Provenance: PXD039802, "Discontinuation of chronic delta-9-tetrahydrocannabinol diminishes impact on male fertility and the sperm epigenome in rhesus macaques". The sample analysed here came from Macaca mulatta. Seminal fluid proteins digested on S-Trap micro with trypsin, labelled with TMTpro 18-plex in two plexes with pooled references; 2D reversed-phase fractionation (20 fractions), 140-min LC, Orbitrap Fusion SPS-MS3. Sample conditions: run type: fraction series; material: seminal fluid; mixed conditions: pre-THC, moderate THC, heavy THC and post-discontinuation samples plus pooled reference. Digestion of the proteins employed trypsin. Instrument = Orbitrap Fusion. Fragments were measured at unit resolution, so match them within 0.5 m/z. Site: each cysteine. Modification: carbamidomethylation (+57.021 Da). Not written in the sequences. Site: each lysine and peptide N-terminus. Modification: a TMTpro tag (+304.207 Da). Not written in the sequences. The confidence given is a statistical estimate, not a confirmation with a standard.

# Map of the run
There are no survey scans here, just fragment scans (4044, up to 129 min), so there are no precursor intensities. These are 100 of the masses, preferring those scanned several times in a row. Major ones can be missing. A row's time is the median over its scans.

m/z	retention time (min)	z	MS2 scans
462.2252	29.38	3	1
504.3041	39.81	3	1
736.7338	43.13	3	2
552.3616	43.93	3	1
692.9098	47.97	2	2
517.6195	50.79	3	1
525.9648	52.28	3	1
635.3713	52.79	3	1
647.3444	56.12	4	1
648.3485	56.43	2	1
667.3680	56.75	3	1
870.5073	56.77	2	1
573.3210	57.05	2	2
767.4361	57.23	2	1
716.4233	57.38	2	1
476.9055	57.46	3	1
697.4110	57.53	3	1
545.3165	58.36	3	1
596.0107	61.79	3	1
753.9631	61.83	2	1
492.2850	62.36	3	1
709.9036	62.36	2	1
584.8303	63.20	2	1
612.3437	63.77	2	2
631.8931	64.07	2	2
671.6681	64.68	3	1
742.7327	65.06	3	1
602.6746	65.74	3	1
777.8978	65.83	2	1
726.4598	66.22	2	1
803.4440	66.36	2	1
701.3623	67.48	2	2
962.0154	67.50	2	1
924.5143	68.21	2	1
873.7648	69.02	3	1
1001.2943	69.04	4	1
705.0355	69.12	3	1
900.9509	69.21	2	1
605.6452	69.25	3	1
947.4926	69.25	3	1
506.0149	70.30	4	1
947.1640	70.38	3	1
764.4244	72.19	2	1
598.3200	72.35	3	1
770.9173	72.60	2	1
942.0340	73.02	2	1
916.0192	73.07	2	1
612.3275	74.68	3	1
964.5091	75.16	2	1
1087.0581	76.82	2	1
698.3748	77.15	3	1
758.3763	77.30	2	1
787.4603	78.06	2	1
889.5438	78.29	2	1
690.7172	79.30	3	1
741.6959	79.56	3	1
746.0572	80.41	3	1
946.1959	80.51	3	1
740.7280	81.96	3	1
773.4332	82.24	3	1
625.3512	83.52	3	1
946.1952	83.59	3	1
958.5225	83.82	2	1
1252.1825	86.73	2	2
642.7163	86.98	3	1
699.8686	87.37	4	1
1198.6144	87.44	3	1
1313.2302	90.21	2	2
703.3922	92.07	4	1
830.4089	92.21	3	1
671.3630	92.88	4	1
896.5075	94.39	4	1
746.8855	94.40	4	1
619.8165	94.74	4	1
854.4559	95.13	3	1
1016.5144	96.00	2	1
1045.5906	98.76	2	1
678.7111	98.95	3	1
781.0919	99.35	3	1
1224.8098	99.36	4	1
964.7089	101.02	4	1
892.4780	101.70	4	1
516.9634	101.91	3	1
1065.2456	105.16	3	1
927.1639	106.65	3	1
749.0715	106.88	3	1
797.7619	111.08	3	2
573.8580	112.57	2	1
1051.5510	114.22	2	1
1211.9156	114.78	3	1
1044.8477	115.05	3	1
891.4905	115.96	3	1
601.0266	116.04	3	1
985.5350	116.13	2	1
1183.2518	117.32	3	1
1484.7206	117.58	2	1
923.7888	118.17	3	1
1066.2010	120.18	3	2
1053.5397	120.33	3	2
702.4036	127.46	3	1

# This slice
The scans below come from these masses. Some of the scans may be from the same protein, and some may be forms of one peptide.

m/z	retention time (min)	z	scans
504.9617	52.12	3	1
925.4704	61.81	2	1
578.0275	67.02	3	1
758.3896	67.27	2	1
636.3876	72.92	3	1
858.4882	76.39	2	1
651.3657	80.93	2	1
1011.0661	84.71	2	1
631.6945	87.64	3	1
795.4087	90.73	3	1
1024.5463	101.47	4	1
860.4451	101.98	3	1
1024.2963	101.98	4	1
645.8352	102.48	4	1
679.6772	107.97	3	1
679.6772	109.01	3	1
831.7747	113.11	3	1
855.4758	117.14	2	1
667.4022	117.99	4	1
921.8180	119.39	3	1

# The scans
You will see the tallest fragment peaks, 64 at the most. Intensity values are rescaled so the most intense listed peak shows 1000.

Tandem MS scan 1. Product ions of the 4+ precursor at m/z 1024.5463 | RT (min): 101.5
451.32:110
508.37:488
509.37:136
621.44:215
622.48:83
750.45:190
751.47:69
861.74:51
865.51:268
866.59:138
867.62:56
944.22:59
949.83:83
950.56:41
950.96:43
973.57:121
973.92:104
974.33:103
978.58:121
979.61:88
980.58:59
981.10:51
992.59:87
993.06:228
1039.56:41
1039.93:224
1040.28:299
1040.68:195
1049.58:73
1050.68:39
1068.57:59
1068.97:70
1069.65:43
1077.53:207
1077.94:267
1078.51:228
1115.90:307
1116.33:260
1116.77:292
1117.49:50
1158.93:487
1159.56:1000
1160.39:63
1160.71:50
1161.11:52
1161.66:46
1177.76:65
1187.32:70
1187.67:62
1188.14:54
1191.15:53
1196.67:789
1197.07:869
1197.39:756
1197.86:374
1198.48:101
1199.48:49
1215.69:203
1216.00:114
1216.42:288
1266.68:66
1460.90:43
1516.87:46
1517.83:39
Leading candidate: WSGPLSLQEVDEQPQHPLHVTYAGAALDELGK with an M+1 precursor, 95%
From: Phosphatidylethanolamine-binding protein 1 (PEBP1, A0A1D5QFC1)
Peak annotations: 451.32 is y1; 508.37 is y2; 621.44 is y3; 750.45 is y4; 865.51 is y5; 978.58 is y6; 1049.58 is y7; 1177.76 is y9; 1161.11 is y19^2+; 1516.87 is b11; 1068.57 is b16^2+; 949.83 is b22^3+; 973.57 is b23^3+; 1077.53 is b27^3+; 1115.90 is b28^3+; 1158.93 is b29^3+; 1196.67 is b30^3+; 509.37 is y2 iso1; 622.48 is y3 iso1; 751.47 is y4 iso1; 866.59 is y5 iso1; 979.61 is y6 iso1; 1050.68 is y7 iso1; 1517.83 is b11 iso1

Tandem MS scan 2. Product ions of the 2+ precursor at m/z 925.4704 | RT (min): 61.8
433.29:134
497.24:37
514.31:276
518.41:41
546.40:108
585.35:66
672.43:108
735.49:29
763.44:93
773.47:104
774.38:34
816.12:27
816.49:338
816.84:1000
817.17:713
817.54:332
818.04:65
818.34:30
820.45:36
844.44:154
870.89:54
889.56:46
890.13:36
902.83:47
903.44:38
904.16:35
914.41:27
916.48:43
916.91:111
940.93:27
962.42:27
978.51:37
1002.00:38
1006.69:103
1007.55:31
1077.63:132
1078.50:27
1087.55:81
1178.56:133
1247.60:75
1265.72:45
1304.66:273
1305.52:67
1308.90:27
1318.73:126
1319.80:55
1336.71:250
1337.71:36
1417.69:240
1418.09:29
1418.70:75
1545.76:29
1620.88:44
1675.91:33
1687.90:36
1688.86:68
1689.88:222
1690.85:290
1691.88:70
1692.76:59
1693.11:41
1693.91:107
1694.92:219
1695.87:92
Leading candidate: QLGCGWATSAPGNAR, 99%
From: SRCR domain-containing protein (F7HB63)
Peak annotations: 514.31 is y5; 672.43 is y7; 773.47 is y8; 844.44 is y9; 1087.55 is y11; 1304.66 is y13; 1417.69 is y14; 433.29 is b1; 546.40 is b2; 763.44 is b4; 820.45 is b5; 1006.69 is b6; 1077.63 is b7; 1178.56 is b8; 1265.72 is b9; 1336.71 is b10; 1675.91 is b14; 497.24 is y5-17; 1318.73 is b10-18; 518.41 is a2; 735.49 is a4; 978.51 is a6; 916.48 is p-18^2+; 774.38 is y8 iso1; 1007.55 is b6 iso1; 1078.50 is b7 iso1; 1305.52 is y13 iso1; 1337.71 is b10 iso1

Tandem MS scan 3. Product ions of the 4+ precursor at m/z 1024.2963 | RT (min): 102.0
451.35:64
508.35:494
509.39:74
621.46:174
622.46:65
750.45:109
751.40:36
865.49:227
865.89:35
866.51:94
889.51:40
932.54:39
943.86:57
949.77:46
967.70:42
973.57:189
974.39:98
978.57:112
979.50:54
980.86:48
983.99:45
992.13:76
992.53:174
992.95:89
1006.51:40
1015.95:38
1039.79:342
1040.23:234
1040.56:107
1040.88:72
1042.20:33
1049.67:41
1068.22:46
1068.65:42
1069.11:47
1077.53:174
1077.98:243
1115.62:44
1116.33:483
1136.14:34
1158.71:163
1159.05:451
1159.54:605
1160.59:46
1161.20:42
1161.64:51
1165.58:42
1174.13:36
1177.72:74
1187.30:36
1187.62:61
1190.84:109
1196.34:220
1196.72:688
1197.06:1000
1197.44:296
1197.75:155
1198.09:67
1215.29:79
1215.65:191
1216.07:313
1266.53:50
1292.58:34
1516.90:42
Leading candidate: WSGPLSLQEVDEQPQHPLHVTYAGAALDELGK, 90%
From: Phosphatidylethanolamine-binding protein 1 (PEBP1, A0A1D5QFC1)
Peak annotations: 451.35 is y1; 508.35 is y2; 621.46 is y3; 750.45 is y4; 865.49 is y5; 978.57 is y6; 1049.67 is y7; 1177.72 is y9; 1161.20 is y19^2+; 932.54 is b6; 1068.65 is b16^2+; 992.53 is b24^3+; 1077.53 is b27^3+; 1159.05 is b29^3+; 1196.72 is b30^3+; 1215.65 is b31^3+; 1039.79 is b26^3+ or y17-18^2+; 509.39 is y2 iso1; 622.46 is y3 iso1; 751.40 is y4 iso1; 979.50 is y6 iso1

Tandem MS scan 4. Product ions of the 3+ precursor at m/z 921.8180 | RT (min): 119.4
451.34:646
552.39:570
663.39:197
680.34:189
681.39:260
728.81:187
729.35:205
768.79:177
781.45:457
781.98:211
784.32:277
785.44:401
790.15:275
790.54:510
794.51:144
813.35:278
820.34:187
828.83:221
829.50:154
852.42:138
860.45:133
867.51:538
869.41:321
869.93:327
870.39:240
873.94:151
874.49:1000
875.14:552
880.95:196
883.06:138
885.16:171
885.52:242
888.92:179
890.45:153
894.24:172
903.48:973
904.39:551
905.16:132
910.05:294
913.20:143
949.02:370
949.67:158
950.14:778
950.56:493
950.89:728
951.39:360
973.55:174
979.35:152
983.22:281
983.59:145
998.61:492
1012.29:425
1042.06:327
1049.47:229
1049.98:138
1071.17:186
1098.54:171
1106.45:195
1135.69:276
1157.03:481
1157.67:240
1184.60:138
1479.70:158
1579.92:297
Leading candidate: EVFIQTLDDLTWMDAETK, 90%
From: Neprilysin (MME, F7H3Y6)
Peak annotations: 451.34 is y1; 552.39 is y2; 681.39 is y3; 867.51 is y5; 998.61 is y6; 1184.60 is y7; 680.34 is b3; 1135.69 is b7; 1579.92 is b11; 790.54 is b11^2+; 949.02 is b13^2+; 1042.06 is b15^2+; 1106.45 is b16^2+; 1157.03 is b17^2+; 781.45 is b11-18^2+; 874.49 is b12-18^2+; 663.39 is y3-18 or b3-17

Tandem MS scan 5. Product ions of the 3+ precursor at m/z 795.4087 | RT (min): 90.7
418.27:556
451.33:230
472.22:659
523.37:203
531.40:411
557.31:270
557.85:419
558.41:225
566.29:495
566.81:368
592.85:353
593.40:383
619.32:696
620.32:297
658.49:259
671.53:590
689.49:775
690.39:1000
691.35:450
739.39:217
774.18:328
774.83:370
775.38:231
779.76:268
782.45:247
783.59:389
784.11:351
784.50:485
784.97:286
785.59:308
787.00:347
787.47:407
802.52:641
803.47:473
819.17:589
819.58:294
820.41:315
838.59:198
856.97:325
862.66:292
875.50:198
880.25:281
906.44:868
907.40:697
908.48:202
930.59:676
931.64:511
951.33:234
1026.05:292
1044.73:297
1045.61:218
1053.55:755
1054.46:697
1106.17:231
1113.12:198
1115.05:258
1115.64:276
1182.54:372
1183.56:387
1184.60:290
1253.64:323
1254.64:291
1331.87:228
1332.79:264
Leading candidate: IIGTLQNSAEFSEAFHCR, 99%
From: Neprilysin (MME, F7H3Y6)
Peak annotations: 472.22 is y3; 619.32 is y4; 690.39 is y5; 906.44 is y7; 1053.55 is y8; 1182.54 is y9; 1253.64 is y10; 418.27 is b1; 531.40 is b2; 689.49 is b4; 802.52 is b5; 930.59 is b6; 1044.73 is b7; 1331.87 is b10; 783.59 is b12^2+; 592.85 is b9-18^2+; 620.32 is y4 iso1; 691.35 is y5 iso1; 931.64 is b6 iso1; 1045.61 is b7 iso1; 1254.64 is y10 iso1

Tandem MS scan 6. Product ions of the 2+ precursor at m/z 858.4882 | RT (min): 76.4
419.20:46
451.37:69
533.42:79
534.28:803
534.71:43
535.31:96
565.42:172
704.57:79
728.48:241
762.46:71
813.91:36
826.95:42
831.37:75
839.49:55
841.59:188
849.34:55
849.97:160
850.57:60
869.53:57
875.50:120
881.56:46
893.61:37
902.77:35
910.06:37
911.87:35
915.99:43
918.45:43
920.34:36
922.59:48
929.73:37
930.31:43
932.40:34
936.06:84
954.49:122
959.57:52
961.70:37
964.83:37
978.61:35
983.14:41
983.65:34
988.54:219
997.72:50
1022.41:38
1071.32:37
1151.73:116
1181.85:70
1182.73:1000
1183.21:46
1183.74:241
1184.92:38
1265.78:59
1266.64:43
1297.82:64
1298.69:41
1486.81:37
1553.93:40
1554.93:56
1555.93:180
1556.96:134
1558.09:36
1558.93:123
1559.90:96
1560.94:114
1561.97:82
Leading candidate: NDPMLLYNK, 99%
From: Neprilysin (MME, F7H3Y6)
Peak annotations: 451.37 is y1; 565.42 is y2; 728.48 is y3; 841.59 is y4; 954.49 is y5; 1182.73 is y7; 1297.82 is y8; 419.20 is b1; 534.28 is b2; 762.46 is b4; 875.50 is b5; 988.54 is b6; 1151.73 is b7; 1265.78 is b8; 1266.64 is b8 iso1; 1298.69 is y8 iso1

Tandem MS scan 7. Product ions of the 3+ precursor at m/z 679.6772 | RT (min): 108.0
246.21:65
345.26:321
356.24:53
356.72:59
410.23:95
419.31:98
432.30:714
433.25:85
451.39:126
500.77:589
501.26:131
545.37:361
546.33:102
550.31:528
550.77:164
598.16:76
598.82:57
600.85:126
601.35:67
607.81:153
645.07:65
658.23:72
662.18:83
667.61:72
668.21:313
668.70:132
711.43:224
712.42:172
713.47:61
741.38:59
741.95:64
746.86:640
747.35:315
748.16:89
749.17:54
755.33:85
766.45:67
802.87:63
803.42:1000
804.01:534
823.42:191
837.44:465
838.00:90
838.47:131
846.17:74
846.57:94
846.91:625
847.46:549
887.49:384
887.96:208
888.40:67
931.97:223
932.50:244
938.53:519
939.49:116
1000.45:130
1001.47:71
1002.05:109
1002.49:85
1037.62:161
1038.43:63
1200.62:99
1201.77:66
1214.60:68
Leading candidate: EACTAYVDFMISVAR, 99%
From: Neprilysin (MME, F7H3Y6)
Peak annotations: 246.21 is y2; 345.26 is y3; 432.30 is y4; 545.37 is y5; 823.42 is y7; 938.53 is y8; 1037.62 is y9; 1200.62 is y10; 600.85 is y10^2+; 766.45 is b4; 837.44 is b5; 419.31 is b5^2+; 1000.45 is b6; 500.77 is b6^2+; 550.31 is b7^2+; 1214.60 is b8; 607.81 is b8^2+; 746.86 is b10^2+; 803.42 is b11^2+; 846.91 is b12^2+; 931.97 is b14^2+; 598.82 is b8-18^2+; 838.00 is b12-18^2+; 887.49 is b13-18^2+; 433.25 is y4 iso1; 546.33 is y5 iso1; 939.49 is y8 iso1; 1001.47 is b6 iso1; 1038.43 is y9 iso1; 1201.77 is y10 iso1

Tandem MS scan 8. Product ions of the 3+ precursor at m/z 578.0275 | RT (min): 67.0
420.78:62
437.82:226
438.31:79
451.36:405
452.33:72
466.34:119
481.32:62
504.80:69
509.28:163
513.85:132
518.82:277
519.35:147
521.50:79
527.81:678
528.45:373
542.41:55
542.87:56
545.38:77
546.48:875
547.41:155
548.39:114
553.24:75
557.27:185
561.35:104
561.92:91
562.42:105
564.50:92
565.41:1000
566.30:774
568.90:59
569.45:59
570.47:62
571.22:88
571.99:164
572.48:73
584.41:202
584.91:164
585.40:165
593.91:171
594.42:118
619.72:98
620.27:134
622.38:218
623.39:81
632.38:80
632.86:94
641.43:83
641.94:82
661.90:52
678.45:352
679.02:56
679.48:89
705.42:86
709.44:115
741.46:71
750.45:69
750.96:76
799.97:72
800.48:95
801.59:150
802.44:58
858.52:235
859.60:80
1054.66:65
Leading candidate: GIAPGTGPVINK, 99%
From: UPAR/Ly6 domain-containing protein (EGK_10843, F7H350)
Peak annotations: 451.36 is y1; 565.41 is y2; 678.45 is y3; 437.82 is y5^2+; 466.34 is y6^2+; 545.38 is y8^2+; 593.91 is y9^2+; 546.48 is b3; 801.59 is b6; 858.52 is b7; 1054.66 is b9; 527.81 is b9^2+; 584.41 is b10^2+; 641.43 is b11^2+; 420.78 is b7-18^2+; 518.82 is b9-18^2+; 632.38 is b11-18^2+; 452.33 is y1 iso1; 802.44 is b6 iso1; 859.60 is b7 iso1

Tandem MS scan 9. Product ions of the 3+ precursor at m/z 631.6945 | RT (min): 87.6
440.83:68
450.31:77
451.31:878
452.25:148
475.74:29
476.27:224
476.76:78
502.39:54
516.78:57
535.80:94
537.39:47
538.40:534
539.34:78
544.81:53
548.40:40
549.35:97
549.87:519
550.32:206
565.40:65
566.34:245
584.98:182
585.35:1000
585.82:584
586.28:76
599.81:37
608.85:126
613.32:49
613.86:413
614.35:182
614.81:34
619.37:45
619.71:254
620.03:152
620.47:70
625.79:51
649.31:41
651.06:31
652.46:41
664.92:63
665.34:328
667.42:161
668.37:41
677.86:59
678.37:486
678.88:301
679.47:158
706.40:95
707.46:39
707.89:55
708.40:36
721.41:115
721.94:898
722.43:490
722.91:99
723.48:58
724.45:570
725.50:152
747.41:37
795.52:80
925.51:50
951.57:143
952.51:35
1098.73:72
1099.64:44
Leading candidate: LYVEAAFAGESK, 99%
From: Neprilysin (MME, F7H3Y6)
Peak annotations: 451.31 is y1; 538.40 is y2; 667.42 is y3; 724.45 is y4; 795.52 is y5; 951.57 is b6; 476.27 is b6^2+; 1098.73 is b7; 549.87 is b7^2+; 585.35 is b8^2+; 613.86 is b9^2+; 678.37 is b10^2+; 721.94 is b11^2+; 706.40 is y4-18; 925.51 is y6-17; 652.46 is a3; 452.25 is y1 iso1; 539.34 is y2 iso1; 668.37 is y3 iso1; 725.50 is y4 iso1; 952.51 is b6 iso1; 1099.64 is b7 iso1

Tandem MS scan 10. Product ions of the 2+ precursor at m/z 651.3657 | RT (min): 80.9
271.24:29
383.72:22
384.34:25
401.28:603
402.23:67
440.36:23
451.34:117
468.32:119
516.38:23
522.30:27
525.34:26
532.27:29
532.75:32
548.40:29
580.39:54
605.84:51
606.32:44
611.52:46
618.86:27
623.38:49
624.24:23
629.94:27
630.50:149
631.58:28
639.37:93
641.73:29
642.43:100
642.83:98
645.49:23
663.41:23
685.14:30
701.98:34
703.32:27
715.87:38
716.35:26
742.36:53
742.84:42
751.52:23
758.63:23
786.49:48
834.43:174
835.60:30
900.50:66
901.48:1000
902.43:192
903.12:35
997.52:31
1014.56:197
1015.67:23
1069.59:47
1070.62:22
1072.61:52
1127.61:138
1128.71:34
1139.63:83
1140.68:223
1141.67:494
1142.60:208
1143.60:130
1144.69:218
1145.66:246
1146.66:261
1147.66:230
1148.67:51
Leading candidate: YGNFDILR, 99%
From: Neprilysin (MME, F7H3Y6)
Peak annotations: 401.28 is y3; 516.38 is y4; 663.41 is y5; 834.43 is y7; 468.32 is b1; 525.34 is b2; 639.37 is b3; 786.49 is b4; 901.48 is b5; 1014.56 is b6; 1127.61 is b7; 271.24 is y2-17; 384.34 is y3-17; 645.49 is y5-18; 997.52 is b6-17; 440.36 is a1; 642.43 is p-18^2+; 402.23 is y3 iso1; 835.60 is y7 iso1; 902.43 is b5 iso1; 1015.67 is b6 iso1; 1128.71 is b7 iso1

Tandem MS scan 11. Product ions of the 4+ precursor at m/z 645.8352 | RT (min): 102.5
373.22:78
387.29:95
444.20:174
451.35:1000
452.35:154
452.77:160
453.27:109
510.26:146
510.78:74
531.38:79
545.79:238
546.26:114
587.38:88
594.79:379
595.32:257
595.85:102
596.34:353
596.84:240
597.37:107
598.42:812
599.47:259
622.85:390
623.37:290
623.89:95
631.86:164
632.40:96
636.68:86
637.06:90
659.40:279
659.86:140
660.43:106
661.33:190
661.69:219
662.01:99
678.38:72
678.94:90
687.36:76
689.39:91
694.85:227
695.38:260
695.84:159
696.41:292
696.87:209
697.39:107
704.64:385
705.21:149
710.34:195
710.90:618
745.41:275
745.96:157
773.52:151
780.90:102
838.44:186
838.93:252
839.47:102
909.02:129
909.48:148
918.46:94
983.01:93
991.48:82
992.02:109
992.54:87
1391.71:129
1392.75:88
Leading candidate: LIQNMDATAEPCADFFK with an M+1 precursor, 99%
From: Neprilysin (MME, F7H3Y6)
Peak annotations: 451.35 is y1; 598.42 is y2; 373.22 is y3^2+; 594.79 is y7^2+; 694.85 is y9^2+; 780.90 is y11^2+; 838.44 is y12^2+; 531.38 is b2; 773.52 is b4; 510.78 is b6^2+; 596.34 is b8^2+; 631.86 is b9^2+; 1391.71 is b10; 696.41 is b10^2+; 587.38 is b8-18^2+; 622.85 is b9-18^2+; 687.36 is b10-18^2+; 909.02 is b14-18^2+; 659.40 is b3 or y8^2+; 745.41 is y3 or y10^2+; 991.48 is b15^2+ or a6; 452.35 is y1 iso1; 599.47 is y2 iso1; 1392.75 is b10 iso1

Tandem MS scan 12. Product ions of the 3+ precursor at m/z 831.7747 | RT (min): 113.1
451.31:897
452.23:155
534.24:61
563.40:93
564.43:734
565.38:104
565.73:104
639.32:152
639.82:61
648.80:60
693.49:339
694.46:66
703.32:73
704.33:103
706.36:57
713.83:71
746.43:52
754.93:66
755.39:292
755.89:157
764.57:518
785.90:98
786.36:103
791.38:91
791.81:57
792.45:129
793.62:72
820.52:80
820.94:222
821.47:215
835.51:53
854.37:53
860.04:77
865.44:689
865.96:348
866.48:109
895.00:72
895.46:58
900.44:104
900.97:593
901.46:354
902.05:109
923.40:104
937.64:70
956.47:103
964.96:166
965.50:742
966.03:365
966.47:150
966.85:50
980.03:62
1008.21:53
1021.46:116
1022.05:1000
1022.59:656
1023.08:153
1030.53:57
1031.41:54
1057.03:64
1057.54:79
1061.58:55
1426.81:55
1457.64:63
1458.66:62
Leading candidate: NATNVEQSFMTMAAEIK, 90%; else NATNVEQAFM(+15.99)TMAAEIK, 10%
From: small monomeric GTPase (RAB1A, A0A1D5QKW0)
Peak annotations under the best match: 451.31 is y1; 564.43 is y2; 693.49 is y3; 835.51 is y5; 534.24 is y7^2+; 895.00 is y13^2+; 1061.58 is b7; 1426.81 is b10; 713.83 is b10^2+; 865.44 is b13^2+; 900.97 is b14^2+; 965.50 is b15^2+; 1022.05 is b16^2+; 746.43 is y4-18; 565.73 is b8-18^2+; 639.32 is b9-18^2+; 755.39 is b11-18^2+; 820.94 is b12-18^2+; 956.47 is b15-18^2+; 563.40 is a3; 764.57 is y4 or b11^2+; 452.23 is y1 iso1; 565.38 is y2 iso1; 694.46 is y3 iso1

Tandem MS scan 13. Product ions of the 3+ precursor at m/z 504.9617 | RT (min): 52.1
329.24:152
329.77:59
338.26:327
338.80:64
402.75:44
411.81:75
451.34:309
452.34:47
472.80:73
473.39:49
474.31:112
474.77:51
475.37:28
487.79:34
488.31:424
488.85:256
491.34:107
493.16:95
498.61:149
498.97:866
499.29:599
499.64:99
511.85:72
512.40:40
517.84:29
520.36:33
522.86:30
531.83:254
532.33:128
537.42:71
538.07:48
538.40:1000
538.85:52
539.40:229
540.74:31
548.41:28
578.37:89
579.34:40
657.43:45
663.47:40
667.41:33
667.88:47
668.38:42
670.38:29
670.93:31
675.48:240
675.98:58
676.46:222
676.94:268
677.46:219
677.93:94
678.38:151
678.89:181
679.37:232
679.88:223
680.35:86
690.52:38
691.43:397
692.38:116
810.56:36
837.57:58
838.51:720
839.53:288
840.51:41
Leading candidate: GESLFHSK, 99%
From: Epithelial cell adhesion molecule (TACSTD1, Q1WER1)
Peak annotations: 451.34 is y1; 538.40 is y2; 675.48 is y3; 338.26 is y3^2+; 411.81 is y4^2+; 511.85 is y6^2+; 491.34 is b2; 578.37 is b3; 691.43 is b4; 838.51 is b5; 488.31 is b6^2+; 531.83 is b7^2+; 520.36 is y2-18; 657.43 is y3-18; 498.97 is p-18^3+; 452.34 is y1 iso1; 579.34 is b3 iso1; 692.38 is b4 iso1; 839.53 is b5 iso1

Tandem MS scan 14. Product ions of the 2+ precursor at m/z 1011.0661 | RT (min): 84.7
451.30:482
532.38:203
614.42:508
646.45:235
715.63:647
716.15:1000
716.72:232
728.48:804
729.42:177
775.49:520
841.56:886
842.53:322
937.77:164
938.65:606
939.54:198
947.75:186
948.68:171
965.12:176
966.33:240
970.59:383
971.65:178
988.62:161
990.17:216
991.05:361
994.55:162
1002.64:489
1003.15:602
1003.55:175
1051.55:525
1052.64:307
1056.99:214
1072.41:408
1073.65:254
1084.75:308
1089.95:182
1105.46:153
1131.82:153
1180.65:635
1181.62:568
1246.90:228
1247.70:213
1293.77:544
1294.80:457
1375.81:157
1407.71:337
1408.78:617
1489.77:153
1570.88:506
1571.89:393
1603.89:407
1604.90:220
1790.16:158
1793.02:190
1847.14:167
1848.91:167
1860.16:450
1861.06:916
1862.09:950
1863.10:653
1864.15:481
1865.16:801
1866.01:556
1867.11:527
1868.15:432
Leading candidate: LNNEYLELNYK, 99%
From: Neprilysin (MME, F7H3Y6)
Peak annotations: 451.30 is y1; 614.42 is y2; 728.48 is y3; 841.56 is y4; 970.59 is y5; 1246.90 is y7; 1375.81 is y8; 1489.77 is y9; 1603.89 is y10; 532.38 is b2; 646.45 is b3; 775.49 is b4; 938.65 is b5; 1051.55 is b6; 1180.65 is b7; 1293.77 is b8; 1407.71 is b9; 1570.88 is b10; 729.42 is y3 iso1; 842.53 is y4 iso1; 939.54 is b5 iso1; 971.65 is y5 iso1; 1052.64 is b6 iso1; 1181.62 is b7 iso1; 1247.70 is y7 iso1; 1294.80 is b8 iso1; 1571.89 is b10 iso1; 1604.90 is y10 iso1

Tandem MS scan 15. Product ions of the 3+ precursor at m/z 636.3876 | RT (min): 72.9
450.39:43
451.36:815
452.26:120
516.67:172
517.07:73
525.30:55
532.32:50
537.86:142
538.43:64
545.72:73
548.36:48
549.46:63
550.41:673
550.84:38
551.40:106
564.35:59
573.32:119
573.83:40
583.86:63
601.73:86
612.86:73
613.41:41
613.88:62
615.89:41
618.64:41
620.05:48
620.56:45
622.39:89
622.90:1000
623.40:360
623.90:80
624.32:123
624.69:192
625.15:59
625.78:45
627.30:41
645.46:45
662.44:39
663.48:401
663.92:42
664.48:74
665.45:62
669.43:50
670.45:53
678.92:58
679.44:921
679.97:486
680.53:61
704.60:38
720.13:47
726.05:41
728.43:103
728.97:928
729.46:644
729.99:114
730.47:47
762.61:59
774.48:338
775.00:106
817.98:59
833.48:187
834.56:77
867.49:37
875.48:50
Leading candidate: QLGTEPSQVLVK, 99%
From: F-box/WD repeat-containing protein 9 (EGK_10169, G7NLA8)
Peak annotations: 451.36 is y1; 550.41 is y2; 663.48 is y3; 762.61 is y4; 537.86 is y7^2+; 833.48 is b5; 573.32 is b8^2+; 622.90 is b9^2+; 679.44 is b10^2+; 728.97 is b11^2+; 452.26 is y1 iso1; 834.56 is b5 iso1

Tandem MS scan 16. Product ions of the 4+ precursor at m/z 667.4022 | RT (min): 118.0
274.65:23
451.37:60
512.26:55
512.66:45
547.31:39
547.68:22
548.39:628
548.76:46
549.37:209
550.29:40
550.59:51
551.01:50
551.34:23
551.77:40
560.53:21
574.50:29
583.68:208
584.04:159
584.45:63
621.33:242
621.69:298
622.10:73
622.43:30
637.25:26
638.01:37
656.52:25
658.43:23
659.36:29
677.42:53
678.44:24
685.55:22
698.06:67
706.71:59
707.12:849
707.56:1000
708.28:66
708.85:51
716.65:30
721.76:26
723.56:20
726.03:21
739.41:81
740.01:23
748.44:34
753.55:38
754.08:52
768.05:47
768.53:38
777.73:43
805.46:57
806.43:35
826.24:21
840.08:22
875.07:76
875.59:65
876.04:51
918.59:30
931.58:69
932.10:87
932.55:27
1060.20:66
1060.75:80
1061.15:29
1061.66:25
Leading candidate: DELEVVLKDVLQEPK, 99%
From: Neprilysin (MME, F7H3Y6)
Peak annotations: 451.37 is y1; 548.39 is y2; 677.42 is y3; 805.46 is y4; 918.59 is y5; 707.12 is y13^3+; 768.05 is b8^2+; 875.07 is b10^2+; 931.58 is b11^2+; 678.44 is y3 iso1; 806.43 is y4 iso1

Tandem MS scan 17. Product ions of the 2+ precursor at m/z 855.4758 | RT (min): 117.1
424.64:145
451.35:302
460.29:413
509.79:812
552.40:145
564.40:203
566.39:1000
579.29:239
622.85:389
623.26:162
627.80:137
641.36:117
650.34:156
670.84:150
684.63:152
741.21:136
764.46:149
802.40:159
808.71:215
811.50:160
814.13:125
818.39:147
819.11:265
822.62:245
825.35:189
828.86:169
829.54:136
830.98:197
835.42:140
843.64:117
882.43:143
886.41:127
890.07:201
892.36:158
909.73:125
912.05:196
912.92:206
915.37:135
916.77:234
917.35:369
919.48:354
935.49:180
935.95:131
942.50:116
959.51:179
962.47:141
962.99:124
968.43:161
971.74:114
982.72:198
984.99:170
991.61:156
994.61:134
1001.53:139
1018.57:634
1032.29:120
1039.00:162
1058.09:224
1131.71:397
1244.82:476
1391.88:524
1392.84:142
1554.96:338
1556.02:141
Leading candidate: EITEAAVLLFYH, 98%
From: Fibrinogen C-terminal domain-containing protein (EGK_01516, G7ME81)
Peak annotations: 579.29 is y4; 919.48 is b6; 1018.57 is b7; 1131.71 is b8; 1244.82 is b9; 1391.88 is b10; 1554.96 is b11; 1392.84 is b10 iso1; 1556.02 is b11 iso1

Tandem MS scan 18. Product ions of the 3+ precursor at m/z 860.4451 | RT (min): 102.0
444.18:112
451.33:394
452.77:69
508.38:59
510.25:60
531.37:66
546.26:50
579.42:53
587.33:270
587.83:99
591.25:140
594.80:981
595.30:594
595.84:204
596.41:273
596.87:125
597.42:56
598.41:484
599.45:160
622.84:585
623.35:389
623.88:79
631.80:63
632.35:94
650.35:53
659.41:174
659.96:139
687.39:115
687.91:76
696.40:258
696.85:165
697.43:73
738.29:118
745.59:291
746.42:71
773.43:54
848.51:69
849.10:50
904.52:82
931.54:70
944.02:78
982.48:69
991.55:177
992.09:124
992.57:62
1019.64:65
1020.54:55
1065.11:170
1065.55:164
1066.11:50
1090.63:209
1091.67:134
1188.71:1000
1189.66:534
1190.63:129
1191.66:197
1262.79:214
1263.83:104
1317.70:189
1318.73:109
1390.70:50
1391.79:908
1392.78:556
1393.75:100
Leading candidate: LIQNMDATAEPCADFFK, 99%
From: Neprilysin (MME, F7H3Y6)
Peak annotations: 451.33 is y1; 598.41 is y2; 931.54 is y5; 1188.71 is y7; 594.80 is y7^2+; 1317.70 is y8; 531.37 is b2; 773.43 is b4; 1019.64 is b6; 1090.63 is b7; 1191.66 is b8; 1262.79 is b9; 631.80 is b9^2+; 1391.79 is b10; 696.40 is b10^2+; 991.55 is b15^2+; 1065.11 is b16^2+; 650.35 is y8-18^2+; 587.33 is b8-18^2+; 622.84 is b9-18^2+; 687.39 is b10-18^2+; 982.48 is b15-18^2+; 659.41 is y8^2+ or b3; 745.59 is y3 or y10^2+; 599.45 is y2 iso1; 1189.66 is y7 iso1; 1263.83 is b9 iso1; 1318.73 is y8 iso1; 1392.78 is b10 iso1

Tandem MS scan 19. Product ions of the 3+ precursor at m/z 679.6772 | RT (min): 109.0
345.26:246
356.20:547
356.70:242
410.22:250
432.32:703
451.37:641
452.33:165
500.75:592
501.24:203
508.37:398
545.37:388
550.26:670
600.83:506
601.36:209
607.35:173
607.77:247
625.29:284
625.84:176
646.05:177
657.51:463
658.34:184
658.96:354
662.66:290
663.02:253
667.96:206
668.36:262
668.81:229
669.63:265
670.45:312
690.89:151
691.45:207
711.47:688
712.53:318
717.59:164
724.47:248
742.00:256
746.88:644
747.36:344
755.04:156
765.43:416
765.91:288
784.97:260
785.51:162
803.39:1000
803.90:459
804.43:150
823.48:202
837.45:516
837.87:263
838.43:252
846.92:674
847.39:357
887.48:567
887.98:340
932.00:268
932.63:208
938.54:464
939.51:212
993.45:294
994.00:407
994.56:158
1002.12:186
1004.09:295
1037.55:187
The same precursor as scan 7. Recurring here: that scan's b14^2+, y3, y4, y5, y7, y8, y9 and y10^2+.
Leading candidate: EACTAYVDFMISVAR, 90%
From: Neprilysin (MME, F7H3Y6)
Peak annotations: 345.26 is y3; 432.32 is y4; 545.37 is y5; 823.48 is y7; 938.54 is y8; 1037.55 is y9; 600.83 is y10^2+; 837.45 is b5; 550.26 is b7^2+; 607.77 is b8^2+; 746.88 is b10^2+; 803.39 is b11^2+; 846.92 is b12^2+; 932.00 is b14^2+; 887.48 is b13-18^2+; 939.51 is y8 iso1

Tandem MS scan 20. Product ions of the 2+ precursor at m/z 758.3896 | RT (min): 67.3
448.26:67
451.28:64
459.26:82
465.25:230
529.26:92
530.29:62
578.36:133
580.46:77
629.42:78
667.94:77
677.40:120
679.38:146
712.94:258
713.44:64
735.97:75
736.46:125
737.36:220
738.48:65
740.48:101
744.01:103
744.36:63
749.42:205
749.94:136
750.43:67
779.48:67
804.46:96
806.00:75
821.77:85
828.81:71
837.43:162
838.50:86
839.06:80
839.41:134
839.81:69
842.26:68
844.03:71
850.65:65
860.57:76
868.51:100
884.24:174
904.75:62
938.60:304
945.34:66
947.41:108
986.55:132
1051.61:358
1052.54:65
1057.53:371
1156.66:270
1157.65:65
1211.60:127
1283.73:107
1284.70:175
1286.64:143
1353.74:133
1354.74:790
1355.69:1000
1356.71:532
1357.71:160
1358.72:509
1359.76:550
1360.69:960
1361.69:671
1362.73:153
Leading candidate: CLTCFAVQGR, 99%
From: UPAR/Ly6 domain-containing protein (LOC106995352, A0A5F7ZEC1)
Peak annotations: 459.26 is y4; 677.40 is y6; 837.43 is y7; 938.60 is y8; 1051.61 is y9; 465.25 is b1; 578.36 is b2; 679.38 is b3; 839.41 is b4; 986.55 is b5; 1057.53 is b6; 1156.66 is b7; 1284.70 is b8; 749.42 is p-18^2+; 838.50 is y7 iso1; 1052.54 is y9 iso1; 1157.65 is b7 iso1

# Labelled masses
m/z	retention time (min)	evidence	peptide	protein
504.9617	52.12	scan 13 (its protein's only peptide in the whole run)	GESLFHSK	TACSTD1 (rests on one peptide)
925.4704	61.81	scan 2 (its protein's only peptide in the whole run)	QLGCGWATSAPGNAR	SRCR domain-containing protein (F7HB63) (rests on one peptide)
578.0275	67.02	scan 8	GIAPGTGPVINK	UPAR/Ly6 domain-containing protein (F7H350)
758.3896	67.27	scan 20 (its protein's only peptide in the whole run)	CLTCFAVQGR	UPAR/Ly6 domain-containing protein (A0A5F7ZEC1) (rests on one peptide)
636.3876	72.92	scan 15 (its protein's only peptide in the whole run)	QLGTEPSQVLVK	F-box/WD repeat-containing protein 9 (G7NLA8) (rests on one peptide)
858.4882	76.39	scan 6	NDPMLLYNK	MME
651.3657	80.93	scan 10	YGNFDILR	MME
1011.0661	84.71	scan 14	LNNEYLELNYK	MME
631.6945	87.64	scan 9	LYVEAAFAGESK	MME
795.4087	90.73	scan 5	IIGTLQNSAEFSEAFHCR	MME
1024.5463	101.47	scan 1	WSGPLSLQEVDEQPQHPLHVTYAGAALDELGK with an M+1 precursor	PEBP1
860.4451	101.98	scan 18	LIQNMDATAEPCADFFK	MME
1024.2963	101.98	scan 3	WSGPLSLQEVDEQPQHPLHVTYAGAALDELGK	PEBP1
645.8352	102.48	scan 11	LIQNMDATAEPCADFFK with an M+1 precursor	MME
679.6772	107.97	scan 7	EACTAYVDFMISVAR	MME
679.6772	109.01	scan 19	EACTAYVDFMISVAR	MME
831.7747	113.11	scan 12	NATNVEQSFMTMAAEIK	RAB1A
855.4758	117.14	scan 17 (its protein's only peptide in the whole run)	EITEAAVLLFYH	Fibrinogen C-terminal domain-containing protein (G7ME81) (rests on one peptide)
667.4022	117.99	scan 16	DELEVVLKDVLQEPK	MME
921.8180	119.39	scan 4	EVFIQTLDDLTWMDAETK	MME

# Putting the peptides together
- Scans 4, 5, 6, 7, 9, 10, 11, 14, 16, 18 and 19: 9 peptides of Neprilysin (MME, F7H3Y6). These scans cover residues 69-85, 104-126, 240-254, 294-302, 426-437, 449-466, 493-503 and 719-736 of its 750 residues.